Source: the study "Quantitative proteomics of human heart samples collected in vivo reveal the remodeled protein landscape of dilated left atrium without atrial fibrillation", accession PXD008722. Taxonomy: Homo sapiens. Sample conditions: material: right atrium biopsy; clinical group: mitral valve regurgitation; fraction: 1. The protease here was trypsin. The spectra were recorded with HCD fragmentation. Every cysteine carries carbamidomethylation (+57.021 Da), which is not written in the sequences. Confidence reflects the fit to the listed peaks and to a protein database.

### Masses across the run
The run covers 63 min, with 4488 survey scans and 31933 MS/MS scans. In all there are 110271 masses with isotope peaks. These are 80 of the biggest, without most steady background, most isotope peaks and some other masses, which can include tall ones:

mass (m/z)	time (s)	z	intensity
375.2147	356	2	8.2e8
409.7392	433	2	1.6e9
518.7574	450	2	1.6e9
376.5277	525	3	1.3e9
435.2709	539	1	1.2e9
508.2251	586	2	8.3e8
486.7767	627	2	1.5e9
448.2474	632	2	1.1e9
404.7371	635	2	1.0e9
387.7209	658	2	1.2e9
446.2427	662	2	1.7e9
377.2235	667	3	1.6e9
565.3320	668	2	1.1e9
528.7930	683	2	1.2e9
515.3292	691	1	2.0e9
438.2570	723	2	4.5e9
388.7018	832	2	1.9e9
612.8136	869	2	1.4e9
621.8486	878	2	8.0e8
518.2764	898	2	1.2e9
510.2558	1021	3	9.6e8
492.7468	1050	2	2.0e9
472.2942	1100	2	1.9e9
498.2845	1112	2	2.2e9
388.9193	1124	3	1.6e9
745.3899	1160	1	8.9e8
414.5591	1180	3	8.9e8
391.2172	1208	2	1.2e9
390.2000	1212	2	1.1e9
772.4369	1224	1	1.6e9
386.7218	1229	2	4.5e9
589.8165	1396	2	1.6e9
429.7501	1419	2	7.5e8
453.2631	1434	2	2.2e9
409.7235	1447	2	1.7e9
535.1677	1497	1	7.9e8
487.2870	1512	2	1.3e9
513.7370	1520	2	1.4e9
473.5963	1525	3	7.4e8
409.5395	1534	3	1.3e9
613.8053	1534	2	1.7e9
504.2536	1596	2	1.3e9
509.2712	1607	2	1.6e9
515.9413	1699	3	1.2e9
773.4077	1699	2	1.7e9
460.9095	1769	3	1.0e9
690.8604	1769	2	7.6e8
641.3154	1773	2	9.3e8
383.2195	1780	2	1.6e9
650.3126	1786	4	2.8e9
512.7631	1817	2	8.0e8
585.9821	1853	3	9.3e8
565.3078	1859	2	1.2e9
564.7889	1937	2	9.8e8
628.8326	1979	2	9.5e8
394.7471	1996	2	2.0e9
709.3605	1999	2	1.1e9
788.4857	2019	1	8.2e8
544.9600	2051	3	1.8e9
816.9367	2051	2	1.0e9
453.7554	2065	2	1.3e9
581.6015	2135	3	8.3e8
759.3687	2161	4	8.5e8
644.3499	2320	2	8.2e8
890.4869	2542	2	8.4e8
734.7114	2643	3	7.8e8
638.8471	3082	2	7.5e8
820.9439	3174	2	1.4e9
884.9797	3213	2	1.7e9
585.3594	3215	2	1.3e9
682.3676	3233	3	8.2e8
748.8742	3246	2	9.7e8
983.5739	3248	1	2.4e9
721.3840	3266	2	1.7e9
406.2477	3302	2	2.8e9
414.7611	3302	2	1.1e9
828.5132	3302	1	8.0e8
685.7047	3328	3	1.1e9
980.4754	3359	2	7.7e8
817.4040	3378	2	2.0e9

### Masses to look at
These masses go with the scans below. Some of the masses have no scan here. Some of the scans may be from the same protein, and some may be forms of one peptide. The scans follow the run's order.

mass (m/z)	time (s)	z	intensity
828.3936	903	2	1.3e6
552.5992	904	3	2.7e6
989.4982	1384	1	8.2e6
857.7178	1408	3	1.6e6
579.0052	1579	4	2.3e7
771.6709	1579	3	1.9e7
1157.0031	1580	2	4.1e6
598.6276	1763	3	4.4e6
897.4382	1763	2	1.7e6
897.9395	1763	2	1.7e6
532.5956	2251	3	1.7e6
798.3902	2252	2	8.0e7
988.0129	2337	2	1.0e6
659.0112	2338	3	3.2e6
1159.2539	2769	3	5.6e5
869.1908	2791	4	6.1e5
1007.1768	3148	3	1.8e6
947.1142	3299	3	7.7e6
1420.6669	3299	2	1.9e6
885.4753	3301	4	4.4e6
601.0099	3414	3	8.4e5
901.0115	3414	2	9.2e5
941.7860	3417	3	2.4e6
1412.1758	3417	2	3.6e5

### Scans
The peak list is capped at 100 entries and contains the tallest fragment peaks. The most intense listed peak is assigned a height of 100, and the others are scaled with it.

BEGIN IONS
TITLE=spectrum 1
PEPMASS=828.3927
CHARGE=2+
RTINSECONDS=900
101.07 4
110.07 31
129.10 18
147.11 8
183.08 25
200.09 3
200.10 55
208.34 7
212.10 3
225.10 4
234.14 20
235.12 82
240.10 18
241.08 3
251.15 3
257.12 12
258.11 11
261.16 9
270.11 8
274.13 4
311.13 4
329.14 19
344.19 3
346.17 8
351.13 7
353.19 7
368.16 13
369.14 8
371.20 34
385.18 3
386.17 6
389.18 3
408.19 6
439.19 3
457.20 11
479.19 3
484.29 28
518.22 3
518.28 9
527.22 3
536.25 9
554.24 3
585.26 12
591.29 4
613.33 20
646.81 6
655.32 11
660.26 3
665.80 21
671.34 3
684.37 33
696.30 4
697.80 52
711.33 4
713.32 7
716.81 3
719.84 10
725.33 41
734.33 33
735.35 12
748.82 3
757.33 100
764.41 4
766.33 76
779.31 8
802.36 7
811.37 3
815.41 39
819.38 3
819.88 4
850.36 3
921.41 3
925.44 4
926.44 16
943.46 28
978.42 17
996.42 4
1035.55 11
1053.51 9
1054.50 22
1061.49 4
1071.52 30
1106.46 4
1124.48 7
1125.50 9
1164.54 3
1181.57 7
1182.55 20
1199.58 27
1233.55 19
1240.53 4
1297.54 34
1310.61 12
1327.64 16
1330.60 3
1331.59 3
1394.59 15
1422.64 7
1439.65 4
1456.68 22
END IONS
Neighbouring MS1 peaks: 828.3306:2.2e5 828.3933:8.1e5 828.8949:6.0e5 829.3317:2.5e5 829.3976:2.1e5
Top candidate: AQEQQQQMAELHSK [very high]
From: Ribosome-binding protein 1 (RRBP1, Q9P2E9)
Ion assignments: 147.11 y1, 234.14 y2, 371.20 y3, 484.29 y4, 613.33 y5, 684.37 y6, 815.41 y7, 943.46 y8, 1071.52 y9, 1199.58 y10, 1327.64 y11, 1456.68 y12, 200.10 b2, 329.14 b3, 457.20 b4, 585.26 b5, 713.32 b6, 1422.64 b12, 129.10 y1-H2O, 353.19 y3-H2O, 926.44 y8-NH3, 1053.51 y9-H2O, 1054.50 y9-NH3, 1181.57 y10-H2O, 1182.55 y10-NH3, 591.29 y10-H2O²⁺, 1310.61 y11-NH3, 655.32 y11-H2O²⁺, 1439.65 y12-NH3, 719.84 y12-H2O²⁺, 183.08 b2-NH3, 311.13 b3-H2O, 439.19 b4-H2O, 696.30 b6-NH3, 819.38 prec-H2O²⁺, 819.88 prec-NH3²⁺, 225.10 int(HS), 240.10 int(QE-H2O), 251.15 int(LH), 257.12 int(QQ), 258.11 int(QE), 368.16 int(QEQ-H2O), 385.18 int(QQQ), 386.17 int(QEQ), 101.07 immonium Q, 110.07 immonium H

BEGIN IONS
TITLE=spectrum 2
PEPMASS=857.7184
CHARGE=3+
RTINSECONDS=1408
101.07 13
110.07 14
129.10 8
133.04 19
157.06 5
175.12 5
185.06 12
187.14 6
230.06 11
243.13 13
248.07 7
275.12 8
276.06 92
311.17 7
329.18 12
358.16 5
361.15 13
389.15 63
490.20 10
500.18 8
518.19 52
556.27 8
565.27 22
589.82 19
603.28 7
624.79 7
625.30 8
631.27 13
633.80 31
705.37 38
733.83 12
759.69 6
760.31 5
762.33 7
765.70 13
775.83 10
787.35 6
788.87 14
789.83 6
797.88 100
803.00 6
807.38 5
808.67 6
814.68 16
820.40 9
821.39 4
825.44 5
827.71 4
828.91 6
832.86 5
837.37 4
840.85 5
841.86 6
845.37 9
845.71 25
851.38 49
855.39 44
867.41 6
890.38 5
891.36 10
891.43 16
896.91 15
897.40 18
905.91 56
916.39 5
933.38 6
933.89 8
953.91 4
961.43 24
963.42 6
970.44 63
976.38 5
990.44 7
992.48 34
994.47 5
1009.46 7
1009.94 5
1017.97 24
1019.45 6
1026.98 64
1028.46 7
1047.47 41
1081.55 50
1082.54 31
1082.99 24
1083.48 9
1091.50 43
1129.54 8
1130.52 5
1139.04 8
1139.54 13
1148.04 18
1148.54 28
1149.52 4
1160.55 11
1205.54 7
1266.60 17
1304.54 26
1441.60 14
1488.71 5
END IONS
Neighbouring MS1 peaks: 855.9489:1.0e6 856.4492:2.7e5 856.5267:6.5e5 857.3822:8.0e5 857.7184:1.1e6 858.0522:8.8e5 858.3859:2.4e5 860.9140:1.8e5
Top candidate: CDLELETN[Deamidated]GRDHHTADLCREK isolated at M+1 [high]
From: Protein-glutamine gamma-glutamyltransferase 2 (TGM2, P21980)
Ion assignments: 705.37 y5, 820.40 y6, 891.43 y7, 992.48 y8, 1129.54 y9, 565.27 y9²⁺, 1266.60 y10, 633.80 y10²⁺, 797.88 y13²⁺, 855.39 y14²⁺, 905.91 y15²⁺, 970.44 y16²⁺, 1026.98 y17²⁺, 1091.50 y18²⁺, 1148.04 y19²⁺, 765.70 y19³⁺, 276.06 b2, 389.15 b3, 518.19 b4, 631.27 b5, 760.31 b6, 1304.54 b11, 1441.60 b12, 789.83 b13²⁺, 933.38 b16²⁺, 129.10 y1-H2O, 556.27 y9-H2O²⁺, 624.79 y10-H2O²⁺, 788.87 y13-H2O²⁺, 896.91 y15-H2O²⁺, 897.40 y15-NH3²⁺, 961.43 y16-H2O²⁺, 1017.97 y17-H2O²⁺, 1082.99 y18-NH3²⁺, 1139.04 y19-H2O²⁺, 1139.54 y19-NH3²⁺, 500.18 b4-H2O, 133.04 a1, 248.07 a2, 361.15 a3, 490.20 a4, 603.28 a5, 851.38 prec-H2O³⁺, 243.13 int(LE), 275.12 int(HH), 358.16 int(DLE), 110.07 immonium H, 625.30 y10-H2O²⁺ 13C, 933.89 b16²⁺ 13C, 1148.54 y19²⁺ 13C

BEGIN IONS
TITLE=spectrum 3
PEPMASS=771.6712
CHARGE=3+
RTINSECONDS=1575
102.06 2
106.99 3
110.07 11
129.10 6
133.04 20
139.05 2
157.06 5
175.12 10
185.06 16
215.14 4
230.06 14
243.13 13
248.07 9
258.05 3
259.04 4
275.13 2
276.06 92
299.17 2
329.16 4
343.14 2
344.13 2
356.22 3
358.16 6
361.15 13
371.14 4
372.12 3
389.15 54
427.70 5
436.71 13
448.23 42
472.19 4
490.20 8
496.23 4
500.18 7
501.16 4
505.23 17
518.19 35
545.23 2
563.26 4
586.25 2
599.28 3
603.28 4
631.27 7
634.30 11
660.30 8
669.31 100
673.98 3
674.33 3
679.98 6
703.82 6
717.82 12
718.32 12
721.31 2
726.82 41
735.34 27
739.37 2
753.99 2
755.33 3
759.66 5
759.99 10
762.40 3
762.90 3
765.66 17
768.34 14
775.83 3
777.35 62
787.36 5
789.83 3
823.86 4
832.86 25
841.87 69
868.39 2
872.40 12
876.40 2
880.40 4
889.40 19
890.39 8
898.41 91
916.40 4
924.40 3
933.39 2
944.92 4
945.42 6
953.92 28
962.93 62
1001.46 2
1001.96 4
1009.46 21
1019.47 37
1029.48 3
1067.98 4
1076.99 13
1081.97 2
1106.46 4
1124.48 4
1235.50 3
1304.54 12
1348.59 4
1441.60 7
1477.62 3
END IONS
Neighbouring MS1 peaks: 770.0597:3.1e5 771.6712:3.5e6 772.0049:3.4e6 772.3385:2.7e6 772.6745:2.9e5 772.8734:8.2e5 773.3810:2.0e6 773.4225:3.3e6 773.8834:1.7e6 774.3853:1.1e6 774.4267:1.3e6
Top candidate: CDLELETN[Deamidated]GRDHHTADLCR [very high]
From: Protein-glutamine gamma-glutamyltransferase 2 (TGM2, P21980)
Ion assignments: 175.12 y1, 448.23 y3, 563.26 y4, 634.30 y5, 735.34 y6, 872.40 y7, 436.71 y7²⁺, 1009.46 y8, 505.23 y8²⁺, 1124.48 y9, 669.31 y11²⁺, 726.82 y12²⁺, 777.35 y13²⁺, 841.87 y14²⁺, 898.41 y15²⁺, 962.93 y16²⁺, 1019.47 y17²⁺, 679.98 y17³⁺, 1076.99 y18²⁺, 276.06 b2, 389.15 b3, 518.19 b4, 631.27 b5, 1304.54 b11, 1441.60 b12, 721.31 b12²⁺, 789.83 b13²⁺, 933.39 b16²⁺, 718.32 y6-NH3, 427.70 y7-H2O²⁺, 496.23 y8-H2O²⁺, 660.30 y11-H2O²⁺, 717.82 y12-H2O²⁺, 768.34 y13-H2O²⁺, 832.86 y14-H2O²⁺, 889.40 y15-H2O²⁺, 953.92 y16-H2O²⁺, 1067.98 y18-H2O²⁺, 258.05 b2-H2O, 371.14 b3-H2O, 500.18 b4-H2O, 586.25 b10-H2O²⁺, 133.04 a1, 248.07 a2, 361.15 a3, 490.20 a4, 603.28 a5, 765.66 prec-H2O³⁺, 215.14 int(LE-CO), 243.13 int(LE), 275.13 int(HH), 329.16 int(N[Deamidated]GR), 356.22 int(LEL), 358.16 int(DLE), 102.06 immonium E, 110.07 immonium H

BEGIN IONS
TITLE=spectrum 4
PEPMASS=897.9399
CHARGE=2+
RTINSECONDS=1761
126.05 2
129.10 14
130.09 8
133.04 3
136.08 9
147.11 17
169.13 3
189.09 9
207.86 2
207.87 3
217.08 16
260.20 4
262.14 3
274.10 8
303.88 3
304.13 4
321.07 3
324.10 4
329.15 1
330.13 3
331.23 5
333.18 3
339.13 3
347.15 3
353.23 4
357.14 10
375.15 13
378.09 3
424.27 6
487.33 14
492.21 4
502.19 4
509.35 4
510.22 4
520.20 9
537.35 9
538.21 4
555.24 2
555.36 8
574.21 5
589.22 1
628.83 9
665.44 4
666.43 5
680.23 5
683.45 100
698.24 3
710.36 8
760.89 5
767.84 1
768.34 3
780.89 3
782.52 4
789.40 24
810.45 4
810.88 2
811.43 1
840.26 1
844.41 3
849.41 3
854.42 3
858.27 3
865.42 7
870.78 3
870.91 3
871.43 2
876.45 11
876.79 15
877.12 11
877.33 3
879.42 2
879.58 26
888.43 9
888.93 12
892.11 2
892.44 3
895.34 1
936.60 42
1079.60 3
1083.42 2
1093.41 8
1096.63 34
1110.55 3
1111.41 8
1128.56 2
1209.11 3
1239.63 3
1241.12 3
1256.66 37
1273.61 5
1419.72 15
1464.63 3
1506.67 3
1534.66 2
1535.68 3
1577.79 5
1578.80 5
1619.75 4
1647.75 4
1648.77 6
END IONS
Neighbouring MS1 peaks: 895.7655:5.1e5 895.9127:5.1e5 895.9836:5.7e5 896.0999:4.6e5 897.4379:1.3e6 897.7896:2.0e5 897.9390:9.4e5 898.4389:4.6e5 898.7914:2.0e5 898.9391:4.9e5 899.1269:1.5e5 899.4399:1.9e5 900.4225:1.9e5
Top candidate: SEGTYCCGPVPVRAIK isolated at M+1 [very high]
From: Protein-glutamine gamma-glutamyltransferase 2 (TGM2, P21980)
Ion assignments: 147.11 y1, 260.20 y2, 331.23 y3, 487.33 y4, 683.45 y6, 782.52 y7, 879.58 y8, 936.60 y9, 1096.63 y10, 1256.66 y11, 628.83 y11²⁺, 1419.72 y12, 710.36 y12²⁺, 760.89 y13²⁺, 1577.79 y14, 789.40 y14²⁺, 217.08 b2, 274.10 b3, 375.15 b4, 538.21 b5, 698.24 b6, 858.27 b7, 1111.41 b10, 1534.66 b14, 767.84 b14²⁺, 1647.75 b15, 129.10 y1-H2O, 130.09 y1-NH3, 666.43 y6-NH3, 1079.60 y10-NH3, 1239.63 y11-NH3, 357.14 b4-H2O, 520.20 b5-H2O, 680.23 b6-H2O, 840.26 b7-H2O, 1093.41 b10-H2O, 189.09 a2, 347.15 a4, 510.22 a5, 1083.42 a10, 1619.75 a15, 888.43 prec-H2O²⁺, 888.93 prec-NH3²⁺, 321.07 int(CC), 324.10 int(YC), 353.23 int(PVR), 378.09 int(CCG), 424.27 int(PVRA), 537.35 int(PVRAI), 133.04 immonium C(cam), 136.08 immonium Y, 768.34 b14²⁺ 13C, 1535.68 b14 13C, 1578.80 y14 13C, 1648.77 b15 13C

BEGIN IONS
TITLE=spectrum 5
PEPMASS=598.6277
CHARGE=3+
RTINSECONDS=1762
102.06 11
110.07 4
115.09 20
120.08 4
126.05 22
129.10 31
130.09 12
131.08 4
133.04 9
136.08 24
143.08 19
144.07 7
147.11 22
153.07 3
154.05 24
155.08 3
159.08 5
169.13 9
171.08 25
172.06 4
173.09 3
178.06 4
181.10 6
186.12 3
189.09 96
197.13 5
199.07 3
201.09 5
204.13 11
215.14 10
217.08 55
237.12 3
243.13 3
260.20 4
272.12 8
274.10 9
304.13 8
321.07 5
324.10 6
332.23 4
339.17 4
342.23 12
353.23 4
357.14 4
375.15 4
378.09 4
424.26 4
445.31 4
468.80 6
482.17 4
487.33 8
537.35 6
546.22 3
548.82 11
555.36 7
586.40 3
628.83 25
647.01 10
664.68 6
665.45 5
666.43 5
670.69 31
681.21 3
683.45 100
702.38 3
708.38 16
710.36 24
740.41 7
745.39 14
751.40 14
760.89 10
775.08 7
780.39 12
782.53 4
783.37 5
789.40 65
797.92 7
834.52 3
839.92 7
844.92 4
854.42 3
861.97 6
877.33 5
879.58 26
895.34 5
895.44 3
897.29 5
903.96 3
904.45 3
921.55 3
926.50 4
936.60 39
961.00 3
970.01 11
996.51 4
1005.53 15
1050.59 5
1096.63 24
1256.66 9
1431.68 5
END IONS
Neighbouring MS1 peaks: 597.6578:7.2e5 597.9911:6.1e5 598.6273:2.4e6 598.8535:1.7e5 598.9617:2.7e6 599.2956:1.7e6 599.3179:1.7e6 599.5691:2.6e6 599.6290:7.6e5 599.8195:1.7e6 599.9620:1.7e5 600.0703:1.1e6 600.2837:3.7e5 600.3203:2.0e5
Top candidate: SEGTYCCGPVPVRAIK [very high]
From: Protein-glutamine gamma-glutamyltransferase 2 (TGM2, P21980)
Ion assignments: 147.11 y1, 260.20 y2, 487.33 y4, 586.40 y5, 683.45 y6, 342.23 y6²⁺, 782.53 y7, 879.58 y8, 936.60 y9, 468.80 y9²⁺, 1096.63 y10, 548.82 y10²⁺, 1256.66 y11, 628.83 y11²⁺, 710.36 y12²⁺, 760.89 y13²⁺, 789.40 y14²⁺, 217.08 b2, 274.10 b3, 375.15 b4, 129.10 y1-H2O, 130.09 y1-NH3, 666.43 y6-NH3, 780.39 y14-H2O²⁺, 844.92 y15-H2O²⁺, 199.07 b2-H2O, 357.14 b4-H2O, 897.29 b8-H2O, 189.09 a2, 131.08 int(GT-CO), 155.08 int(GP), 159.08 int(GT), 169.13 int(PV-CO), 197.13 int(PV), 321.07 int(CC), 324.10 int(YC), 353.23 int(PVR), 378.09 int(CCG), 424.26 int(PVRA), 482.17 int(GTYC), 537.35 int(PVRAI), 102.06 immonium E, 133.04 immonium C(cam), 136.08 immonium Y

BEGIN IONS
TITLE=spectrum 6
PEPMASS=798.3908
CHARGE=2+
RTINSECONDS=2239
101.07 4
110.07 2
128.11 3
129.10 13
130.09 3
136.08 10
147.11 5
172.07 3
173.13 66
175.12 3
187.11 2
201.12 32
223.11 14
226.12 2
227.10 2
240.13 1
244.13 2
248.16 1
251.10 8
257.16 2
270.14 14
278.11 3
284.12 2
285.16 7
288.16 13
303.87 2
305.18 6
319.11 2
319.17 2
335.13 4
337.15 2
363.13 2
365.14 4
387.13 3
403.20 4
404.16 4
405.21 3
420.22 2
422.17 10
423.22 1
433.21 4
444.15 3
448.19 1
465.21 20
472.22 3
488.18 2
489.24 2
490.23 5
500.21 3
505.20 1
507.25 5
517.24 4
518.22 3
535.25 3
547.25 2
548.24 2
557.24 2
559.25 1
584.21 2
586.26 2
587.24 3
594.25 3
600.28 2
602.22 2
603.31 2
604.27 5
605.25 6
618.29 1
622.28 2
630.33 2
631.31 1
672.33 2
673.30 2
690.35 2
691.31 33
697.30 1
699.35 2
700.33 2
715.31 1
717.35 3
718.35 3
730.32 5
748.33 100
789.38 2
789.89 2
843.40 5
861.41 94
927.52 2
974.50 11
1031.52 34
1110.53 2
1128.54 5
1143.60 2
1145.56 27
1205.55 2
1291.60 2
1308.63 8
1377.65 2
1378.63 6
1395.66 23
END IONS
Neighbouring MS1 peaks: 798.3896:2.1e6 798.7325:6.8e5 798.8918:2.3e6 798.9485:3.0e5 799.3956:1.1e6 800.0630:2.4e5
Top candidate: TVSYNGILGPECGTK [very high]
From: Protein-glutamine gamma-glutamyltransferase 2 (TGM2, P21980)
Ion assignments: 147.11 y1, 248.16 y2, 305.18 y3, 465.21 y4, 594.25 y5, 691.31 y6, 748.33 y7, 861.41 y8, 974.50 y9, 1031.52 y10, 1145.56 y11, 1308.63 y12, 1395.66 y13, 201.12 b2, 288.16 b3, 622.28 b6, 1291.60 b12, 129.10 y1-H2O, 130.09 y1-NH3, 448.19 y4-NH3, 673.30 y6-H2O, 730.32 y7-H2O, 843.40 y8-H2O, 507.25 y10-H2O²⁺, 1128.54 y11-NH3, 1377.65 y13-H2O, 1378.63 y13-NH3, 270.14 b3-H2O, 433.21 b4-H2O, 547.25 b5-H2O, 548.24 b5-NH3, 604.27 b6-H2O, 605.25 b6-NH3, 717.35 b7-H2O, 718.35 b7-NH3, 173.13 a2, 789.38 prec-H2O²⁺, 172.07 int(NG), 187.11 int(VS), 223.11 int(SY-CO), 227.10 int(PE), 251.10 int(SY), 278.11 int(YN), 284.12 int(GPE), 285.16 int(NGI), 319.11 int(CGT), 335.13 int(YNG), 365.14 int(SYN), 387.13 int(PEC), 422.17 int(SYNG), 444.15 int(GPEC), 136.08 immonium Y, 789.89 prec-H2O²⁺ 13C

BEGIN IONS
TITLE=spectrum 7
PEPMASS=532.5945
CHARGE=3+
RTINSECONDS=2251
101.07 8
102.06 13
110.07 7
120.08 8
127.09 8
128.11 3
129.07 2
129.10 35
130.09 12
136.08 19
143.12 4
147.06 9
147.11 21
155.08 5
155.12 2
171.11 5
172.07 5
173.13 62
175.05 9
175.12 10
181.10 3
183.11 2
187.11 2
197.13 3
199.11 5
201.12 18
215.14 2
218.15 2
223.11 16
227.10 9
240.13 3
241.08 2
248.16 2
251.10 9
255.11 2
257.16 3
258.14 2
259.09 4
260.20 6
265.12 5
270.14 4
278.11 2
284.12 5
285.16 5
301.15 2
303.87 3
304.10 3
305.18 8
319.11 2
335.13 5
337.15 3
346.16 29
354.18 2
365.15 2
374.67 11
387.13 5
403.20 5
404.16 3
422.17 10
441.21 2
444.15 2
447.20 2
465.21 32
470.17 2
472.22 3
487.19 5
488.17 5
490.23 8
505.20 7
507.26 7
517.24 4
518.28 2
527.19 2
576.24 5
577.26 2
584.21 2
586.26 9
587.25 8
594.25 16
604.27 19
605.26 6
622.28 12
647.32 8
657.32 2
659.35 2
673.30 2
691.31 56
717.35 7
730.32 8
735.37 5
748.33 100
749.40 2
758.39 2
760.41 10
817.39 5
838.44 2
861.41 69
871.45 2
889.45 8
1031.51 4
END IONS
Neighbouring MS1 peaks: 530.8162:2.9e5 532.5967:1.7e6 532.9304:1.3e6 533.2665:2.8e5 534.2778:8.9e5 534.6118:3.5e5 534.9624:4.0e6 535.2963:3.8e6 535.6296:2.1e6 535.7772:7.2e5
The same neutral mass as scan 6, at another charge and at about the same time. Shared peaks include scan 6's y2, y3, y4, y5, y6, y7, y8 and y10.
Top candidate: TVSYNGILGPECGTK [very high]
From: Protein-glutamine gamma-glutamyltransferase 2 (TGM2, P21980)
Ion assignments: 147.11 y1, 248.16 y2, 305.18 y3, 465.21 y4, 594.25 y5, 691.31 y6, 346.16 y6²⁺, 748.33 y7, 374.67 y7²⁺, 861.41 y8, 1031.51 y10, 201.12 b2, 622.28 b6, 735.37 b7, 129.10 y1-H2O, 130.09 y1-NH3, 447.20 y4-H2O, 576.24 y5-H2O, 673.30 y6-H2O, 337.15 y6-H2O²⁺, 730.32 y7-H2O, 507.26 y10-H2O²⁺, 183.11 b2-H2O, 270.14 b3-H2O, 604.27 b6-H2O, 605.26 b6-NH3, 717.35 b7-H2O, 173.13 a2, 127.09 int(GP-CO), 143.12 int(GI-CO), 155.08 int(GP), 171.11 int(GI), 172.07 int(NG), 187.11 int(VS), 199.11 int(PE-CO), 223.11 int(SY-CO), 227.10 int(PE), 251.10 int(SY), 278.11 int(YN), 284.12 int(GPE), 285.16 int(NGI), 319.11 int(CGT), 335.13 int(YNG), 365.15 int(SYN), 387.13 int(PEC), 422.17 int(SYNG), 444.15 int(GPEC), 102.06 immonium E, 136.08 immonium Y

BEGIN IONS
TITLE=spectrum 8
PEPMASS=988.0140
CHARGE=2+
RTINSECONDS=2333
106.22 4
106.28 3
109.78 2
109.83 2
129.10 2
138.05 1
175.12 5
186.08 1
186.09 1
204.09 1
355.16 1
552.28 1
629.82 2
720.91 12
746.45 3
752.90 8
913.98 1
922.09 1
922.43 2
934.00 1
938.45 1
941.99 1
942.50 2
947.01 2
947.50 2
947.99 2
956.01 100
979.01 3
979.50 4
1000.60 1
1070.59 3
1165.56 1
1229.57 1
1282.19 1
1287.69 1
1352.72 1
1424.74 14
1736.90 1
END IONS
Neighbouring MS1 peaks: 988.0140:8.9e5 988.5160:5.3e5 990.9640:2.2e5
Top candidate: ANIGDAQAM[Oxidation]GQRPITFLR [low]
From: Alanine aminotransferase 1 (GPT, P24298), if the peptide is right
Ion assignments: 175.12 y1, 746.45 y6, 752.90 y13²⁺, 186.09 b2, 1229.57 b12, 1287.69 y11-H2O, 720.91 y13-CH4SO²⁺, 1736.90 b17-CH4SO, 956.01 prec-CH4SO²⁺, 979.01 prec-H2O²⁺, 979.50 prec-NH3²⁺

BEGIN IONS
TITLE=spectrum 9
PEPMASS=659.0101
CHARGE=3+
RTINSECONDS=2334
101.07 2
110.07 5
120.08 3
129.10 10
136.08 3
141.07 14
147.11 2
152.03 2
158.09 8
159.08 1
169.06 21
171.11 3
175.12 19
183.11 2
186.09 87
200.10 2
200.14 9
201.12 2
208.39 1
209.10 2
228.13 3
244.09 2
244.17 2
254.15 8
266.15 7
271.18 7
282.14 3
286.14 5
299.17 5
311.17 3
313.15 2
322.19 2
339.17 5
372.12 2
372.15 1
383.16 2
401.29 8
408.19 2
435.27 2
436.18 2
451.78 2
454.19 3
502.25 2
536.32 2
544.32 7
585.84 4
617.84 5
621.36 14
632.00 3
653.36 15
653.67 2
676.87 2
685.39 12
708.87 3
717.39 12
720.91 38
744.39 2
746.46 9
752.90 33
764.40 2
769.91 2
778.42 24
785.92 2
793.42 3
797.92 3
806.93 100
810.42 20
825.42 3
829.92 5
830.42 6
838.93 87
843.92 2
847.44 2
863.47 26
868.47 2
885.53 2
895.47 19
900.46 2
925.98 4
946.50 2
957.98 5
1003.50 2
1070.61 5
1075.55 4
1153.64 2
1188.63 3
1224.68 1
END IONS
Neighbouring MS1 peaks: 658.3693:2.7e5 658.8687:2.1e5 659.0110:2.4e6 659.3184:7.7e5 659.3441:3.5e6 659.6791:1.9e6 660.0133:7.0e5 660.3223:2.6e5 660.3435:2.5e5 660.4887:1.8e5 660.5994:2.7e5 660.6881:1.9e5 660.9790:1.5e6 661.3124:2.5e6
Top candidate: ANIGDAQAM[Oxidation]GQRPITFLR [very high]
From: Alanine aminotransferase 1 (GPT, P24298)
Ion assignments: 175.12 y1, 435.27 y3, 536.32 y4, 746.46 y6, 451.78 y7²⁺, 544.32 y9²⁺, 617.84 y10²⁺, 653.36 y11²⁺, 717.39 y12²⁺, 752.90 y13²⁺, 810.42 y14²⁺, 838.93 y15²⁺, 895.47 y16²⁺, 186.09 b2, 299.17 b3, 885.53 y7-NH3, 1070.61 y9-NH3, 585.84 y10-CH4SO²⁺, 621.36 y11-CH4SO²⁺, 685.39 y12-CH4SO²⁺, 708.87 y12-NH3²⁺, 720.91 y13-CH4SO²⁺, 744.39 y13-NH3²⁺, 778.42 y14-CH4SO²⁺, 806.93 y15-CH4SO²⁺, 829.92 y15-H2O²⁺, 830.42 y15-NH3²⁺, 863.47 y16-CH4SO²⁺, 169.06 b2-NH3, 282.14 b3-NH3, 339.17 b4-NH3, 454.19 b5-NH3, 158.09 a2, 271.18 a3, 171.11 int(IG), 200.10 int(AQ), 200.14 int(NI-CO), 228.13 int(NI), 244.09 int(GDA), 286.14 int(IGD), 372.15 int(GDAQ), 101.07 immonium Q, 120.08 immonium F

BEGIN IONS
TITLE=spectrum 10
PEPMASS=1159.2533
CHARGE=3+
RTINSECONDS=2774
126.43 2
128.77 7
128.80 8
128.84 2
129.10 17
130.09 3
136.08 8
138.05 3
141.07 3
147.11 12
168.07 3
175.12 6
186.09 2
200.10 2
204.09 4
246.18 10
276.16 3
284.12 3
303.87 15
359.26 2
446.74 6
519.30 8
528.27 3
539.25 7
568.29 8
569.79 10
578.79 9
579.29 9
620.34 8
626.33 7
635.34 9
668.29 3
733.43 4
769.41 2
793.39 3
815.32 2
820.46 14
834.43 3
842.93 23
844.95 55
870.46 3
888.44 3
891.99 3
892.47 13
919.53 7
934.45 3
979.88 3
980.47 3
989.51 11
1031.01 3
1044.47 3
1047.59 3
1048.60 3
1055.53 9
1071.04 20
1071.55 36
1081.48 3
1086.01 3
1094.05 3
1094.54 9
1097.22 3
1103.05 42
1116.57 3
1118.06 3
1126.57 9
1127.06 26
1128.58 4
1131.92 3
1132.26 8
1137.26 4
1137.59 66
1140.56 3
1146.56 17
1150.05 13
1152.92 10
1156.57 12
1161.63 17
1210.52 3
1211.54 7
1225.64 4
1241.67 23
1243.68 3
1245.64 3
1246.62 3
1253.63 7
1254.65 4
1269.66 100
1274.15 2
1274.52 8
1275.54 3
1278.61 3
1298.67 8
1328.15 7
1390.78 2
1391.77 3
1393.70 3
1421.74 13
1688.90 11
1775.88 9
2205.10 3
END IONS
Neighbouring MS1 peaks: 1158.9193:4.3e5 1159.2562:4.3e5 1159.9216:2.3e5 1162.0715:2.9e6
Top candidate: GQPREPQVYTLPPSQEEM[Oxidation]TKNQVSLTCLVK isolated at M+2 [very high]
From: Immunoglobulin heavy constant gamma 4 (IGHG4, P01861)
Ion assignments: 147.11 y1, 246.18 y2, 359.26 y3, 519.30 y4, 620.34 y5, 733.43 y6, 820.46 y7, 919.53 y8, 1047.59 y9, 1161.63 y10, 1390.78 y12, 769.41 y13²⁺, 2205.10 y19, 1103.05 y19²⁺, 186.09 b2, 568.29 b5, 793.39 b7, 892.47 b8, 446.74 b8²⁺, 1055.53 b9, 528.27 b9²⁺, 1156.57 b10, 578.79 b10²⁺, 1269.66 b11, 635.34 b11²⁺, 129.10 y1-H2O, 130.09 y1-NH3, 1071.04 y19-CH4SO²⁺, 1094.05 y19-H2O²⁺, 1094.54 y19-NH3²⁺, 569.79 b10-H2O²⁺, 626.33 b11-H2O²⁺, 1128.58 a10, 1241.67 a11, 1137.26 prec-CH4SO³⁺, 1152.92 prec-NH3³⁺, 539.25 int(PPSQE), 668.29 int(PPSQEE), 136.08 immonium Y, 579.29 b10²⁺ 13C, 1048.60 y9 13C, 1071.55 y19-CH4SO²⁺ 13C, 1137.59 prec-CH4SO³⁺ 13C, 1391.77 y12 13C

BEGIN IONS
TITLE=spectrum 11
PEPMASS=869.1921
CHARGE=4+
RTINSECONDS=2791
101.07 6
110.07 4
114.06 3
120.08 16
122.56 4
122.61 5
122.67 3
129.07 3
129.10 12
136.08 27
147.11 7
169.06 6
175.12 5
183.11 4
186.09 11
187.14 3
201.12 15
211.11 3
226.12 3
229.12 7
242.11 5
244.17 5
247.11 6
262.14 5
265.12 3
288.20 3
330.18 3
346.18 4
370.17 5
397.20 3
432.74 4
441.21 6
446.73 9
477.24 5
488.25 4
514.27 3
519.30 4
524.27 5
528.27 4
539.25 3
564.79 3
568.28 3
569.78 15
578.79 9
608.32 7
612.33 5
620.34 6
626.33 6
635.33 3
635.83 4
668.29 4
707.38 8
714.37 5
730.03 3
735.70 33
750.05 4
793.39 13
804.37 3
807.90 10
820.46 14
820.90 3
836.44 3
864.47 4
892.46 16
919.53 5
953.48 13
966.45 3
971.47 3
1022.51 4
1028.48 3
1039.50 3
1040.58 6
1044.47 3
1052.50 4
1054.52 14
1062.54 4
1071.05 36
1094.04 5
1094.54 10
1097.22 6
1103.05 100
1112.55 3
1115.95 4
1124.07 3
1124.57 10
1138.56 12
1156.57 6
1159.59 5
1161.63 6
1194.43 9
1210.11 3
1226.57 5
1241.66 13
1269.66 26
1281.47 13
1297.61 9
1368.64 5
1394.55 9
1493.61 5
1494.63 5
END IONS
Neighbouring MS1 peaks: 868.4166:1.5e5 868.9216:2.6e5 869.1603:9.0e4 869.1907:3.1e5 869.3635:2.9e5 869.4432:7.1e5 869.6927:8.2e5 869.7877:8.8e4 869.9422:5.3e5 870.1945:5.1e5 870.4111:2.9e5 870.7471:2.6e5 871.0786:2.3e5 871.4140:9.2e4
Top candidate: GQPREPQVYTLPPSQEEM[Oxidation]TKNQVSLTCLVK [high]
From: Immunoglobulin heavy constant gamma 4 (IGHG4, P01861)
Ion assignments: 147.11 y1, 519.30 y4, 620.34 y5, 820.46 y7, 919.53 y8, 1161.63 y10, 1054.52 y18²⁺, 1103.05 y19²⁺, 735.70 y19³⁺, 1159.59 y20²⁺, 1210.11 y21²⁺, 186.09 b2, 568.28 b5, 793.39 b7, 397.20 b7²⁺, 892.46 b8, 446.73 b8²⁺, 528.27 b9²⁺, 1156.57 b10, 578.79 b10²⁺, 1269.66 b11, 635.33 b11²⁺, 129.10 y1-H2O, 953.48 y16-H2O²⁺, 1071.05 y19-CH4SO²⁺, 1094.04 y19-H2O²⁺, 1094.54 y19-NH3²⁺, 169.06 b2-NH3, 1138.56 b10-H2O, 569.78 b10-H2O²⁺, 626.33 b11-H2O²⁺, 864.47 a8, 1241.66 a11, 183.11 int(SL-H2O), 201.12 int(SL), 226.12 int(QP), 247.11 int(YT-H2O), 265.12 int(YT), 488.25 int(PQVY), 539.25 int(PPSQE), 608.32 int(PREPQ), 668.29 int(PPSQEE), 707.38 int(PREPQV), 101.07 immonium Q, 136.08 immonium Y, 635.83 b11²⁺ 13C

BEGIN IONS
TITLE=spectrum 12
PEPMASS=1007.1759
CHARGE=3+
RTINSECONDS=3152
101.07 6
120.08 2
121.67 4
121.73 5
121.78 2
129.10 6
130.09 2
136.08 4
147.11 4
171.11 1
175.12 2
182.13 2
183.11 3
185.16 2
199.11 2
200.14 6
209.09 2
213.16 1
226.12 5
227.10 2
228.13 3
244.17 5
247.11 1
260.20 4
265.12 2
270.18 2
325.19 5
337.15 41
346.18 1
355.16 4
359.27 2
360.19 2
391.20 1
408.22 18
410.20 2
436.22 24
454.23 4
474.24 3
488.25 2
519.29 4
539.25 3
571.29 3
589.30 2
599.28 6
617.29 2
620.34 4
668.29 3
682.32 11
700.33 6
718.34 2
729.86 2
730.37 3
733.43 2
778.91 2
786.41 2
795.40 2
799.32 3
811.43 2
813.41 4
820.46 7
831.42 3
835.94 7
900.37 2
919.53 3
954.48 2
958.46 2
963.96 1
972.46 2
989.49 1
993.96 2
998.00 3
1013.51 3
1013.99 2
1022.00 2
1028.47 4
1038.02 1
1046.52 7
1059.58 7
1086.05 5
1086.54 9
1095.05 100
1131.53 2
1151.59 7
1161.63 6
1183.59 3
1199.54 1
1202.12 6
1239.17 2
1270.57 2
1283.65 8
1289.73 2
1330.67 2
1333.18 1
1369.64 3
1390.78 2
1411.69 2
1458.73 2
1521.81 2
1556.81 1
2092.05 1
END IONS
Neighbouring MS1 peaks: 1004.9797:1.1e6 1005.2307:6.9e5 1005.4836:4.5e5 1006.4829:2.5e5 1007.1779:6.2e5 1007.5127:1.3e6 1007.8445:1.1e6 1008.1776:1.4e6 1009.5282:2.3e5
Compared with scan 11, the neutral mass is about 454.23 Da lighter. Recurring here: scan 11's y1, y4, y5, y7, y8 and y10.
Top candidate: EPQVYTLPPSQEEMTKNQVSLTCLVK [very high]
From: Immunoglobulin heavy constant gamma 4 (IGHG4, P01861)
Ion assignments: 147.11 y1, 359.27 y3, 519.29 y4, 620.34 y5, 733.43 y6, 820.46 y7, 919.53 y8, 1161.63 y10, 1289.73 y11, 1390.78 y12, 1521.81 y13, 954.48 y16²⁺, 998.00 y17²⁺, 2092.05 y18, 1046.52 y18²⁺, 1095.05 y19²⁺, 1151.59 y20²⁺, 1202.12 y21²⁺, 1283.65 y22²⁺, 1333.18 y23²⁺, 227.10 b2, 355.16 b3, 454.23 b4, 617.29 b5, 718.34 b6, 831.42 b7, 129.10 y1-H2O, 130.09 y1-NH3, 989.49 y17-NH3²⁺, 1038.02 y18-NH3²⁺, 1086.05 y19-H2O²⁺, 1086.54 y19-NH3²⁺, 209.09 b2-H2O, 337.15 b3-H2O, 436.22 b4-H2O, 599.28 b5-H2O, 700.33 b6-H2O, 813.41 b7-H2O, 199.11 a2, 589.30 a5, 185.16 int(LV-CO), 200.14 int(QV-CO), 213.16 int(LV), 226.12 int(PQ), 228.13 int(QV), 247.11 int(YT-H2O), 265.12 int(YT), 325.19 int(PQV), 391.20 int(QVY), 410.20 int(PPSQ), 474.24 int(TCLV), 488.25 int(PQVY), 539.25 int(PPSQE), 668.29 int(PPSQEE), 101.07 immonium Q, 136.08 immonium Y

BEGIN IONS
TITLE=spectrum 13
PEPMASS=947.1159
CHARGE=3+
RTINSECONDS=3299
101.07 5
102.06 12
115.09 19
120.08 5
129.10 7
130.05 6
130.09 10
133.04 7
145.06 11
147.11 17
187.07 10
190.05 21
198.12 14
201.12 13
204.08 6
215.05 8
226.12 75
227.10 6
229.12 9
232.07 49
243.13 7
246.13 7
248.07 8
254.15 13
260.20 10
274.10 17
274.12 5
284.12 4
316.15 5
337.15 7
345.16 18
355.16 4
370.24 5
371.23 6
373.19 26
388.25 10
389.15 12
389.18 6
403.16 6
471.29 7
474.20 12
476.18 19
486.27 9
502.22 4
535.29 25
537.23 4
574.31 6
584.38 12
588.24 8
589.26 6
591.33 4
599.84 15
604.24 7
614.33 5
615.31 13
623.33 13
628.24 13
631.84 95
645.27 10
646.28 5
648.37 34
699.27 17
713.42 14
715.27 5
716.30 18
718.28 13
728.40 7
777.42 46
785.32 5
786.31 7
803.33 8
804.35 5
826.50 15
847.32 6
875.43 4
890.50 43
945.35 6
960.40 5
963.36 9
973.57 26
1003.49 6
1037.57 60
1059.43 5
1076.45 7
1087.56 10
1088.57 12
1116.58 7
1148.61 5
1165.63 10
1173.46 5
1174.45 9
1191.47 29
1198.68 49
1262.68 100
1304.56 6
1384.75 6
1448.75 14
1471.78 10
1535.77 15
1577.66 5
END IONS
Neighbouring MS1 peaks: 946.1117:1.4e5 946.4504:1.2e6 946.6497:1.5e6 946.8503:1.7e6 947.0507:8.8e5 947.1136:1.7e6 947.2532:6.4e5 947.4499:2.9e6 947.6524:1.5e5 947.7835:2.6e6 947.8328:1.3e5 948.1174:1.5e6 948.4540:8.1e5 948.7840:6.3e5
Top candidate: ACIENGASCIDISGEPQFLELM[Oxidation]QLK [very high]
From: Saccharopine dehydrogenase-like oxidoreductase (SCCPDH, Q8NBX0)
Ion assignments: 147.11 y1, 260.20 y2, 388.25 y3, 535.29 y4, 648.37 y5, 777.42 y6, 890.50 y7, 1037.57 y8, 1165.63 y9, 1262.68 y10, 631.84 y10²⁺, 1448.75 y12, 1535.77 y13, 232.07 b2, 345.16 b3, 474.20 b4, 588.24 b5, 645.27 b6, 716.30 b7, 803.33 b8, 963.36 b9, 1076.45 b10, 1191.47 b11, 1304.56 b12, 1577.66 b15, 129.10 y1-H2O, 130.09 y1-NH3, 370.24 y3-H2O, 371.23 y3-NH3, 471.29 y4-CH4SO, 584.38 y5-CH4SO, 713.42 y6-CH4SO, 826.50 y7-CH4SO, 973.57 y8-CH4SO, 574.31 y9-H2O²⁺, 1198.68 y10-CH4SO, 599.84 y10-CH4SO²⁺, 623.33 y10-NH3²⁺, 1384.75 y12-CH4SO, 1471.78 y13-CH4SO, 628.24 b6-NH3, 699.27 b7-NH3, 785.32 b8-H2O, 786.31 b8-NH3, 945.35 b9-H2O, 1059.43 b10-NH3, 1173.46 b11-H2O, 1174.45 b11-NH3, 204.08 a2, 145.06 int(SG), 187.07 int(GE), 198.12 int(PQ-CO), 201.12 int(IS), 226.12 int(PQ), 227.10 int(EP), 229.12 int(ID), 243.13 int(IE), 246.13 int(CI-CO), 248.07 int(SC), 274.10 int(SGE), 274.12 int(CI), 284.12 int(GEP), 316.15 int(DIS), 337.15 int(EPQ-H2O), 355.16 int(EPQ), 373.19 int(PQF), 389.15 int(CID), 389.18 int(LM[Oxidation]Q), 403.16 int(CIE), 476.18 int(SCID), 486.27 int(PQFL), 615.31 int(PQFLE), 728.40 int(PQFLEL), 101.07 immonium Q, 102.06 immonium E, 120.08 immonium F, 133.04 immonium C(cam)

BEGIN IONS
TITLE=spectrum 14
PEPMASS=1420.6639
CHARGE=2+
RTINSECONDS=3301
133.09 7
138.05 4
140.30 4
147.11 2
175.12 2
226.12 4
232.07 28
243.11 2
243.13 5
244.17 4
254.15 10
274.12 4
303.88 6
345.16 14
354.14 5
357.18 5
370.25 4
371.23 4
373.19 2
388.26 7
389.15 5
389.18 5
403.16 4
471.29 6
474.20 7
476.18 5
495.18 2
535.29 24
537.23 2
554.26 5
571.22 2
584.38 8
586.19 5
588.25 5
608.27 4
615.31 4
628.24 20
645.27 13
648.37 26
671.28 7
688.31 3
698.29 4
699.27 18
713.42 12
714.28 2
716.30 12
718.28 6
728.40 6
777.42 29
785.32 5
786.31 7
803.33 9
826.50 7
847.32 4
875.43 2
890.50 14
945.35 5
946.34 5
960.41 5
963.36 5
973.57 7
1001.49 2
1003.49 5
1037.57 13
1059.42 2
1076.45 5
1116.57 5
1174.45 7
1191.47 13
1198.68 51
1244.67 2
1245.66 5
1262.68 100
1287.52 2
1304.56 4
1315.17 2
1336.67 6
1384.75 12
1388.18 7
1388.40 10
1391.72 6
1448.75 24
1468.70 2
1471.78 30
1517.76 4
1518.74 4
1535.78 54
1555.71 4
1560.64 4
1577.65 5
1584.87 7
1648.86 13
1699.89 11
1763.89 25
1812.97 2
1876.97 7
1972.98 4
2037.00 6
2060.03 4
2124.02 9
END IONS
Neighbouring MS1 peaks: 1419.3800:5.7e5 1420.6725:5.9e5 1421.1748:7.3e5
Top candidate: ACIENGASCIDISGEPQFLELM[Oxidation]QLK isolated at M+1 [high]
From: Saccharopine dehydrogenase-like oxidoreductase (SCCPDH, Q8NBX0)
Ion assignments: 147.11 y1, 388.26 y3, 535.29 y4, 648.37 y5, 777.42 y6, 890.50 y7, 1037.57 y8, 1262.68 y10, 1391.72 y11, 1448.75 y12, 1535.78 y13, 1648.86 y14, 1763.89 y15, 1876.97 y16, 2037.00 y17, 2124.02 y18, 232.07 b2, 345.16 b3, 474.20 b4, 588.25 b5, 645.27 b6, 716.30 b7, 803.33 b8, 963.36 b9, 1076.45 b10, 1191.47 b11, 1304.56 b12, 1577.65 b15, 370.25 y3-H2O, 371.23 y3-NH3, 471.29 y4-CH4SO, 584.38 y5-CH4SO, 713.42 y6-CH4SO, 826.50 y7-CH4SO, 973.57 y8-CH4SO, 1198.68 y10-CH4SO, 1244.67 y10-H2O, 1245.66 y10-NH3, 1384.75 y12-CH4SO, 1471.78 y13-CH4SO, 1517.76 y13-H2O, 1518.74 y13-NH3, 1584.87 y14-CH4SO, 1699.89 y15-CH4SO, 1812.97 y16-CH4SO, 2060.03 y18-CH4SO, 571.22 b5-NH3, 628.24 b6-NH3, 698.29 b7-H2O, 699.27 b7-NH3, 785.32 b8-H2O, 786.31 b8-NH3, 945.35 b9-H2O, 946.34 b9-NH3, 1059.42 b10-NH3, 1174.45 b11-NH3, 1287.52 b12-NH3, 1560.64 b15-NH3, 688.31 a7, 226.12 int(PQ), 243.11 int(NGA), 243.13 int(IE), 274.12 int(CI), 357.18 int(IEN), 373.19 int(PQF), 389.15 int(CID), 389.18 int(LM[Oxidation]Q), 403.16 int(CIE), 476.18 int(SCID), 615.31 int(PQFLE), 728.40 int(PQFLEL)

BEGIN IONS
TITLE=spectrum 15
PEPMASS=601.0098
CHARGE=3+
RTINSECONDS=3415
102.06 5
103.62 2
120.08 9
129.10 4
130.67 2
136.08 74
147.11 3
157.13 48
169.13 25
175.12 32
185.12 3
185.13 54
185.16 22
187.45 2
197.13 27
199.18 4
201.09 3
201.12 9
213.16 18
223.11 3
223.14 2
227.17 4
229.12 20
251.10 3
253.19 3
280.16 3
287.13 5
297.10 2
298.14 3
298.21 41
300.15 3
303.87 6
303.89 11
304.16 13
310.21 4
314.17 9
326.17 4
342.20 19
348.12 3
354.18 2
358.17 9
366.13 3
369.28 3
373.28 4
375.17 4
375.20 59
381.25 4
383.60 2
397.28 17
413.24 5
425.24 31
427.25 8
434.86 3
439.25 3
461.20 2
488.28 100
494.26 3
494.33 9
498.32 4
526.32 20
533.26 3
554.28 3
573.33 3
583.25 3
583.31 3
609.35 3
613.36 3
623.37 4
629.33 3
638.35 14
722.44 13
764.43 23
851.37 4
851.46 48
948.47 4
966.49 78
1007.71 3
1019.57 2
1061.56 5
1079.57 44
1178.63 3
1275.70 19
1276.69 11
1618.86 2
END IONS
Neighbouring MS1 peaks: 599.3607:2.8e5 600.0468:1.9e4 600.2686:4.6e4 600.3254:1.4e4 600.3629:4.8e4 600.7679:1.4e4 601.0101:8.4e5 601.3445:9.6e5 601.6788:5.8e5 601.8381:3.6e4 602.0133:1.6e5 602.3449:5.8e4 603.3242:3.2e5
Top candidate: ALLVEPVIN[Deamidated]SYLLAER [very high]
From: Protein-glutamine gamma-glutamyltransferase 2 (TGM2, P21980)
Ion assignments: 175.12 y1, 304.16 y2, 375.20 y3, 488.28 y4, 764.43 y6, 851.46 y7, 966.49 y8, 1079.57 y9, 1178.63 y10, 1275.70 y11, 638.35 y11²⁺, 185.13 b2, 298.21 b3, 397.28 b4, 526.32 b5, 623.37 b6, 722.44 b7, 287.13 y2-NH3, 358.17 y3-NH3, 948.47 y8-H2O, 1061.56 y9-H2O, 1019.57 b10-H2O, 157.13 a2, 369.28 a4, 498.32 a5, 169.13 int(PV-CO), 185.16 int(LV-CO), 197.13 int(PV), 199.18 int(LL-CO), 201.09 int(AE), 201.12 int(VE-CO), 213.16 int(LV), 223.11 int(SY-CO), 227.17 int(LL), 229.12 int(VE), 251.10 int(SY), 310.21 int(PVI), 314.17 int(LAE), 326.17 int(VEP), 342.20 int(LVE), 348.12 int(N[Deamidated]SY-H2O), 366.13 int(N[Deamidated]SY), 425.24 int(VEPV), 427.25 int(LLAE), 439.25 int(LVEP), 102.06 immonium E, 136.08 immonium Y

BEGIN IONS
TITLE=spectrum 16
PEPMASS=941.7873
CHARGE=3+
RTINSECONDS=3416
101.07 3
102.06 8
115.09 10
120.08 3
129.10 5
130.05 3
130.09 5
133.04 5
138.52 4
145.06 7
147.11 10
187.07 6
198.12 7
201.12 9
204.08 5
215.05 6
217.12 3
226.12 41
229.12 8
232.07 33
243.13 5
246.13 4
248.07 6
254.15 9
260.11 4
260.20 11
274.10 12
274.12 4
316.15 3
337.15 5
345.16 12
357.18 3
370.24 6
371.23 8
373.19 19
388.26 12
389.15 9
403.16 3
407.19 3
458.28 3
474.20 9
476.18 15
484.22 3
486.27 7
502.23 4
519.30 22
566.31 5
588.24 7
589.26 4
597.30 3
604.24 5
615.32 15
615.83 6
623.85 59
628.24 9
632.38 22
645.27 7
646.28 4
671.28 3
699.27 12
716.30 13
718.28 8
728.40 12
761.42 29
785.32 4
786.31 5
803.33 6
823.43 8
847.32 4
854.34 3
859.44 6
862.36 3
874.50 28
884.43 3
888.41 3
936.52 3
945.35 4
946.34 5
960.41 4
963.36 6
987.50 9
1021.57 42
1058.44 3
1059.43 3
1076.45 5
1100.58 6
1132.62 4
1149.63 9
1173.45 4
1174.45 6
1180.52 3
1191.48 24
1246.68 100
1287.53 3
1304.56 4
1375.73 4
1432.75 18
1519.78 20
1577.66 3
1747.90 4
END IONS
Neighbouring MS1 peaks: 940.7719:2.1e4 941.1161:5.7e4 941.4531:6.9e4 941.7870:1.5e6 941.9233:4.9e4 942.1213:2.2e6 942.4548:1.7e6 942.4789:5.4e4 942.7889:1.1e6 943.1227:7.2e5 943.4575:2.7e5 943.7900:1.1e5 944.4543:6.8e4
Relative to scan 13, this peptide measures about 15.99 Da lighter. Shared peaks include that scan's b9, b10, b11, b12, b15, y1, y2 and y3. Moved by the same mass: that scan's y4 to 519.30, y5 to 632.38, y6 to 761.42, y7 to 874.50, y8 to 1021.57.
Top candidate: ACIENGASCIDISGEPQFLELMQLK [very high]
From: Saccharopine dehydrogenase-like oxidoreductase (SCCPDH, Q8NBX0)
Ion assignments: 147.11 y1, 260.20 y2, 388.26 y3, 519.30 y4, 632.38 y5, 761.42 y6, 874.50 y7, 1021.57 y8, 1149.63 y9, 1246.68 y10, 623.85 y10²⁺, 1375.73 y11, 1432.75 y12, 1519.78 y13, 1747.90 y15, 232.07 b2, 345.16 b3, 474.20 b4, 588.24 b5, 645.27 b6, 716.30 b7, 803.33 b8, 963.36 b9, 1076.45 b10, 1191.48 b11, 1304.56 b12, 1577.66 b15, 129.10 y1-H2O, 130.09 y1-NH3, 370.24 y3-H2O, 371.23 y3-NH3, 566.31 y9-H2O²⁺, 628.24 b6-NH3, 699.27 b7-NH3, 785.32 b8-H2O, 786.31 b8-NH3, 945.35 b9-H2O, 946.34 b9-NH3, 1058.44 b10-H2O, 1059.43 b10-NH3, 1173.45 b11-H2O, 1174.45 b11-NH3, 1287.53 b12-NH3, 204.08 a2, 145.06 int(SG), 187.07 int(GE), 198.12 int(PQ-CO), 201.12 int(IS), 226.12 int(PQ), 229.12 int(ID), 243.13 int(IE), 246.13 int(CI-CO), 248.07 int(SC), 260.11 int(MQ), 274.10 int(SGE), 274.12 int(CI), 316.15 int(DIS), 357.18 int(IEN), 373.19 int(PQF), 389.15 int(CID), 403.16 int(CIE), 476.18 int(SCID), 486.27 int(PQFL), 502.23 int(EPQF), 615.32 int(PQFLE), 728.40 int(PQFLEL), 101.07 immonium Q, 102.06 immonium E, 120.08 immonium F, 133.04 immonium C(cam)

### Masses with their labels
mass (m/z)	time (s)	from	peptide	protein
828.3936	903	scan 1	AQEQQQQMAELHSK	RRBP1
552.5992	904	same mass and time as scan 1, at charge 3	AQEQQQQMAELHSK	RRBP1
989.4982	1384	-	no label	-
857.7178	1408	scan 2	CDLELETN[Deamidated]GRDHHTADLCREK isolated at M+1	TGM2
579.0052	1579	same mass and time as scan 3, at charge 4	CDLELETN[Deamidated]GRDHHTADLCR	TGM2
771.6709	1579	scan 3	CDLELETN[Deamidated]GRDHHTADLCR	TGM2
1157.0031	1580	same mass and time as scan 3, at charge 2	CDLELETN[Deamidated]GRDHHTADLCR	TGM2
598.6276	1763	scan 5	SEGTYCCGPVPVRAIK	TGM2
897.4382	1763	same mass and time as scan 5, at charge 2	SEGTYCCGPVPVRAIK	TGM2
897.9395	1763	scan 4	SEGTYCCGPVPVRAIK isolated at M+1	TGM2
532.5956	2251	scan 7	TVSYNGILGPECGTK	TGM2
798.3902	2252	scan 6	TVSYNGILGPECGTK	TGM2
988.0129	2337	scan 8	ANIGDAQAM[Oxidation]GQRPITFLR (uncertain)	GPT, if the peptide is right
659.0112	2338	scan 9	ANIGDAQAM[Oxidation]GQRPITFLR	GPT
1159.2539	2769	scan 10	GQPREPQVYTLPPSQEEM[Oxidation]TKNQVSLTCLVK isolated at M+2	IGHG4
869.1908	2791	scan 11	GQPREPQVYTLPPSQEEM[Oxidation]TKNQVSLTCLVK	IGHG4
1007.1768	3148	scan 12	EPQVYTLPPSQEEMTKNQVSLTCLVK	IGHG4
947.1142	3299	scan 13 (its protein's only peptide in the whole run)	ACIENGASCIDISGEPQFLELM[Oxidation]QLK	SCCPDH (rests on one peptide)
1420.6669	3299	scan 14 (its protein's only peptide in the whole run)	ACIENGASCIDISGEPQFLELM[Oxidation]QLK isolated at M+1	SCCPDH (rests on one peptide)
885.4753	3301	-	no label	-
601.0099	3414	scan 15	ALLVEPVIN[Deamidated]SYLLAER	TGM2
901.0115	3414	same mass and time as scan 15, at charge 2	ALLVEPVIN[Deamidated]SYLLAER	TGM2
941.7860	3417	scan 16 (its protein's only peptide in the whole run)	ACIENGASCIDISGEPQFLELMQLK	SCCPDH (rests on one peptide)
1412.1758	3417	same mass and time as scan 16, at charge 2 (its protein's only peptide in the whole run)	ACIENGASCIDISGEPQFLELMQLK	SCCPDH (rests on one peptide)

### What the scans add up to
- Scans 2, 3, 4, 5, 6, 7 and 15: 5 peptides of Protein-glutamine gamma-glutamyltransferase 2 (TGM2, P21980). These scans cover residues 10-30, 365-380, 513-527 and 565-580 of its 687 residues.
- Scans 10, 11 and 12: 2 peptides of Immunoglobulin heavy constant gamma 4 (IGHG4, P01861). These scans cover residues 221-250 of its 396 residues.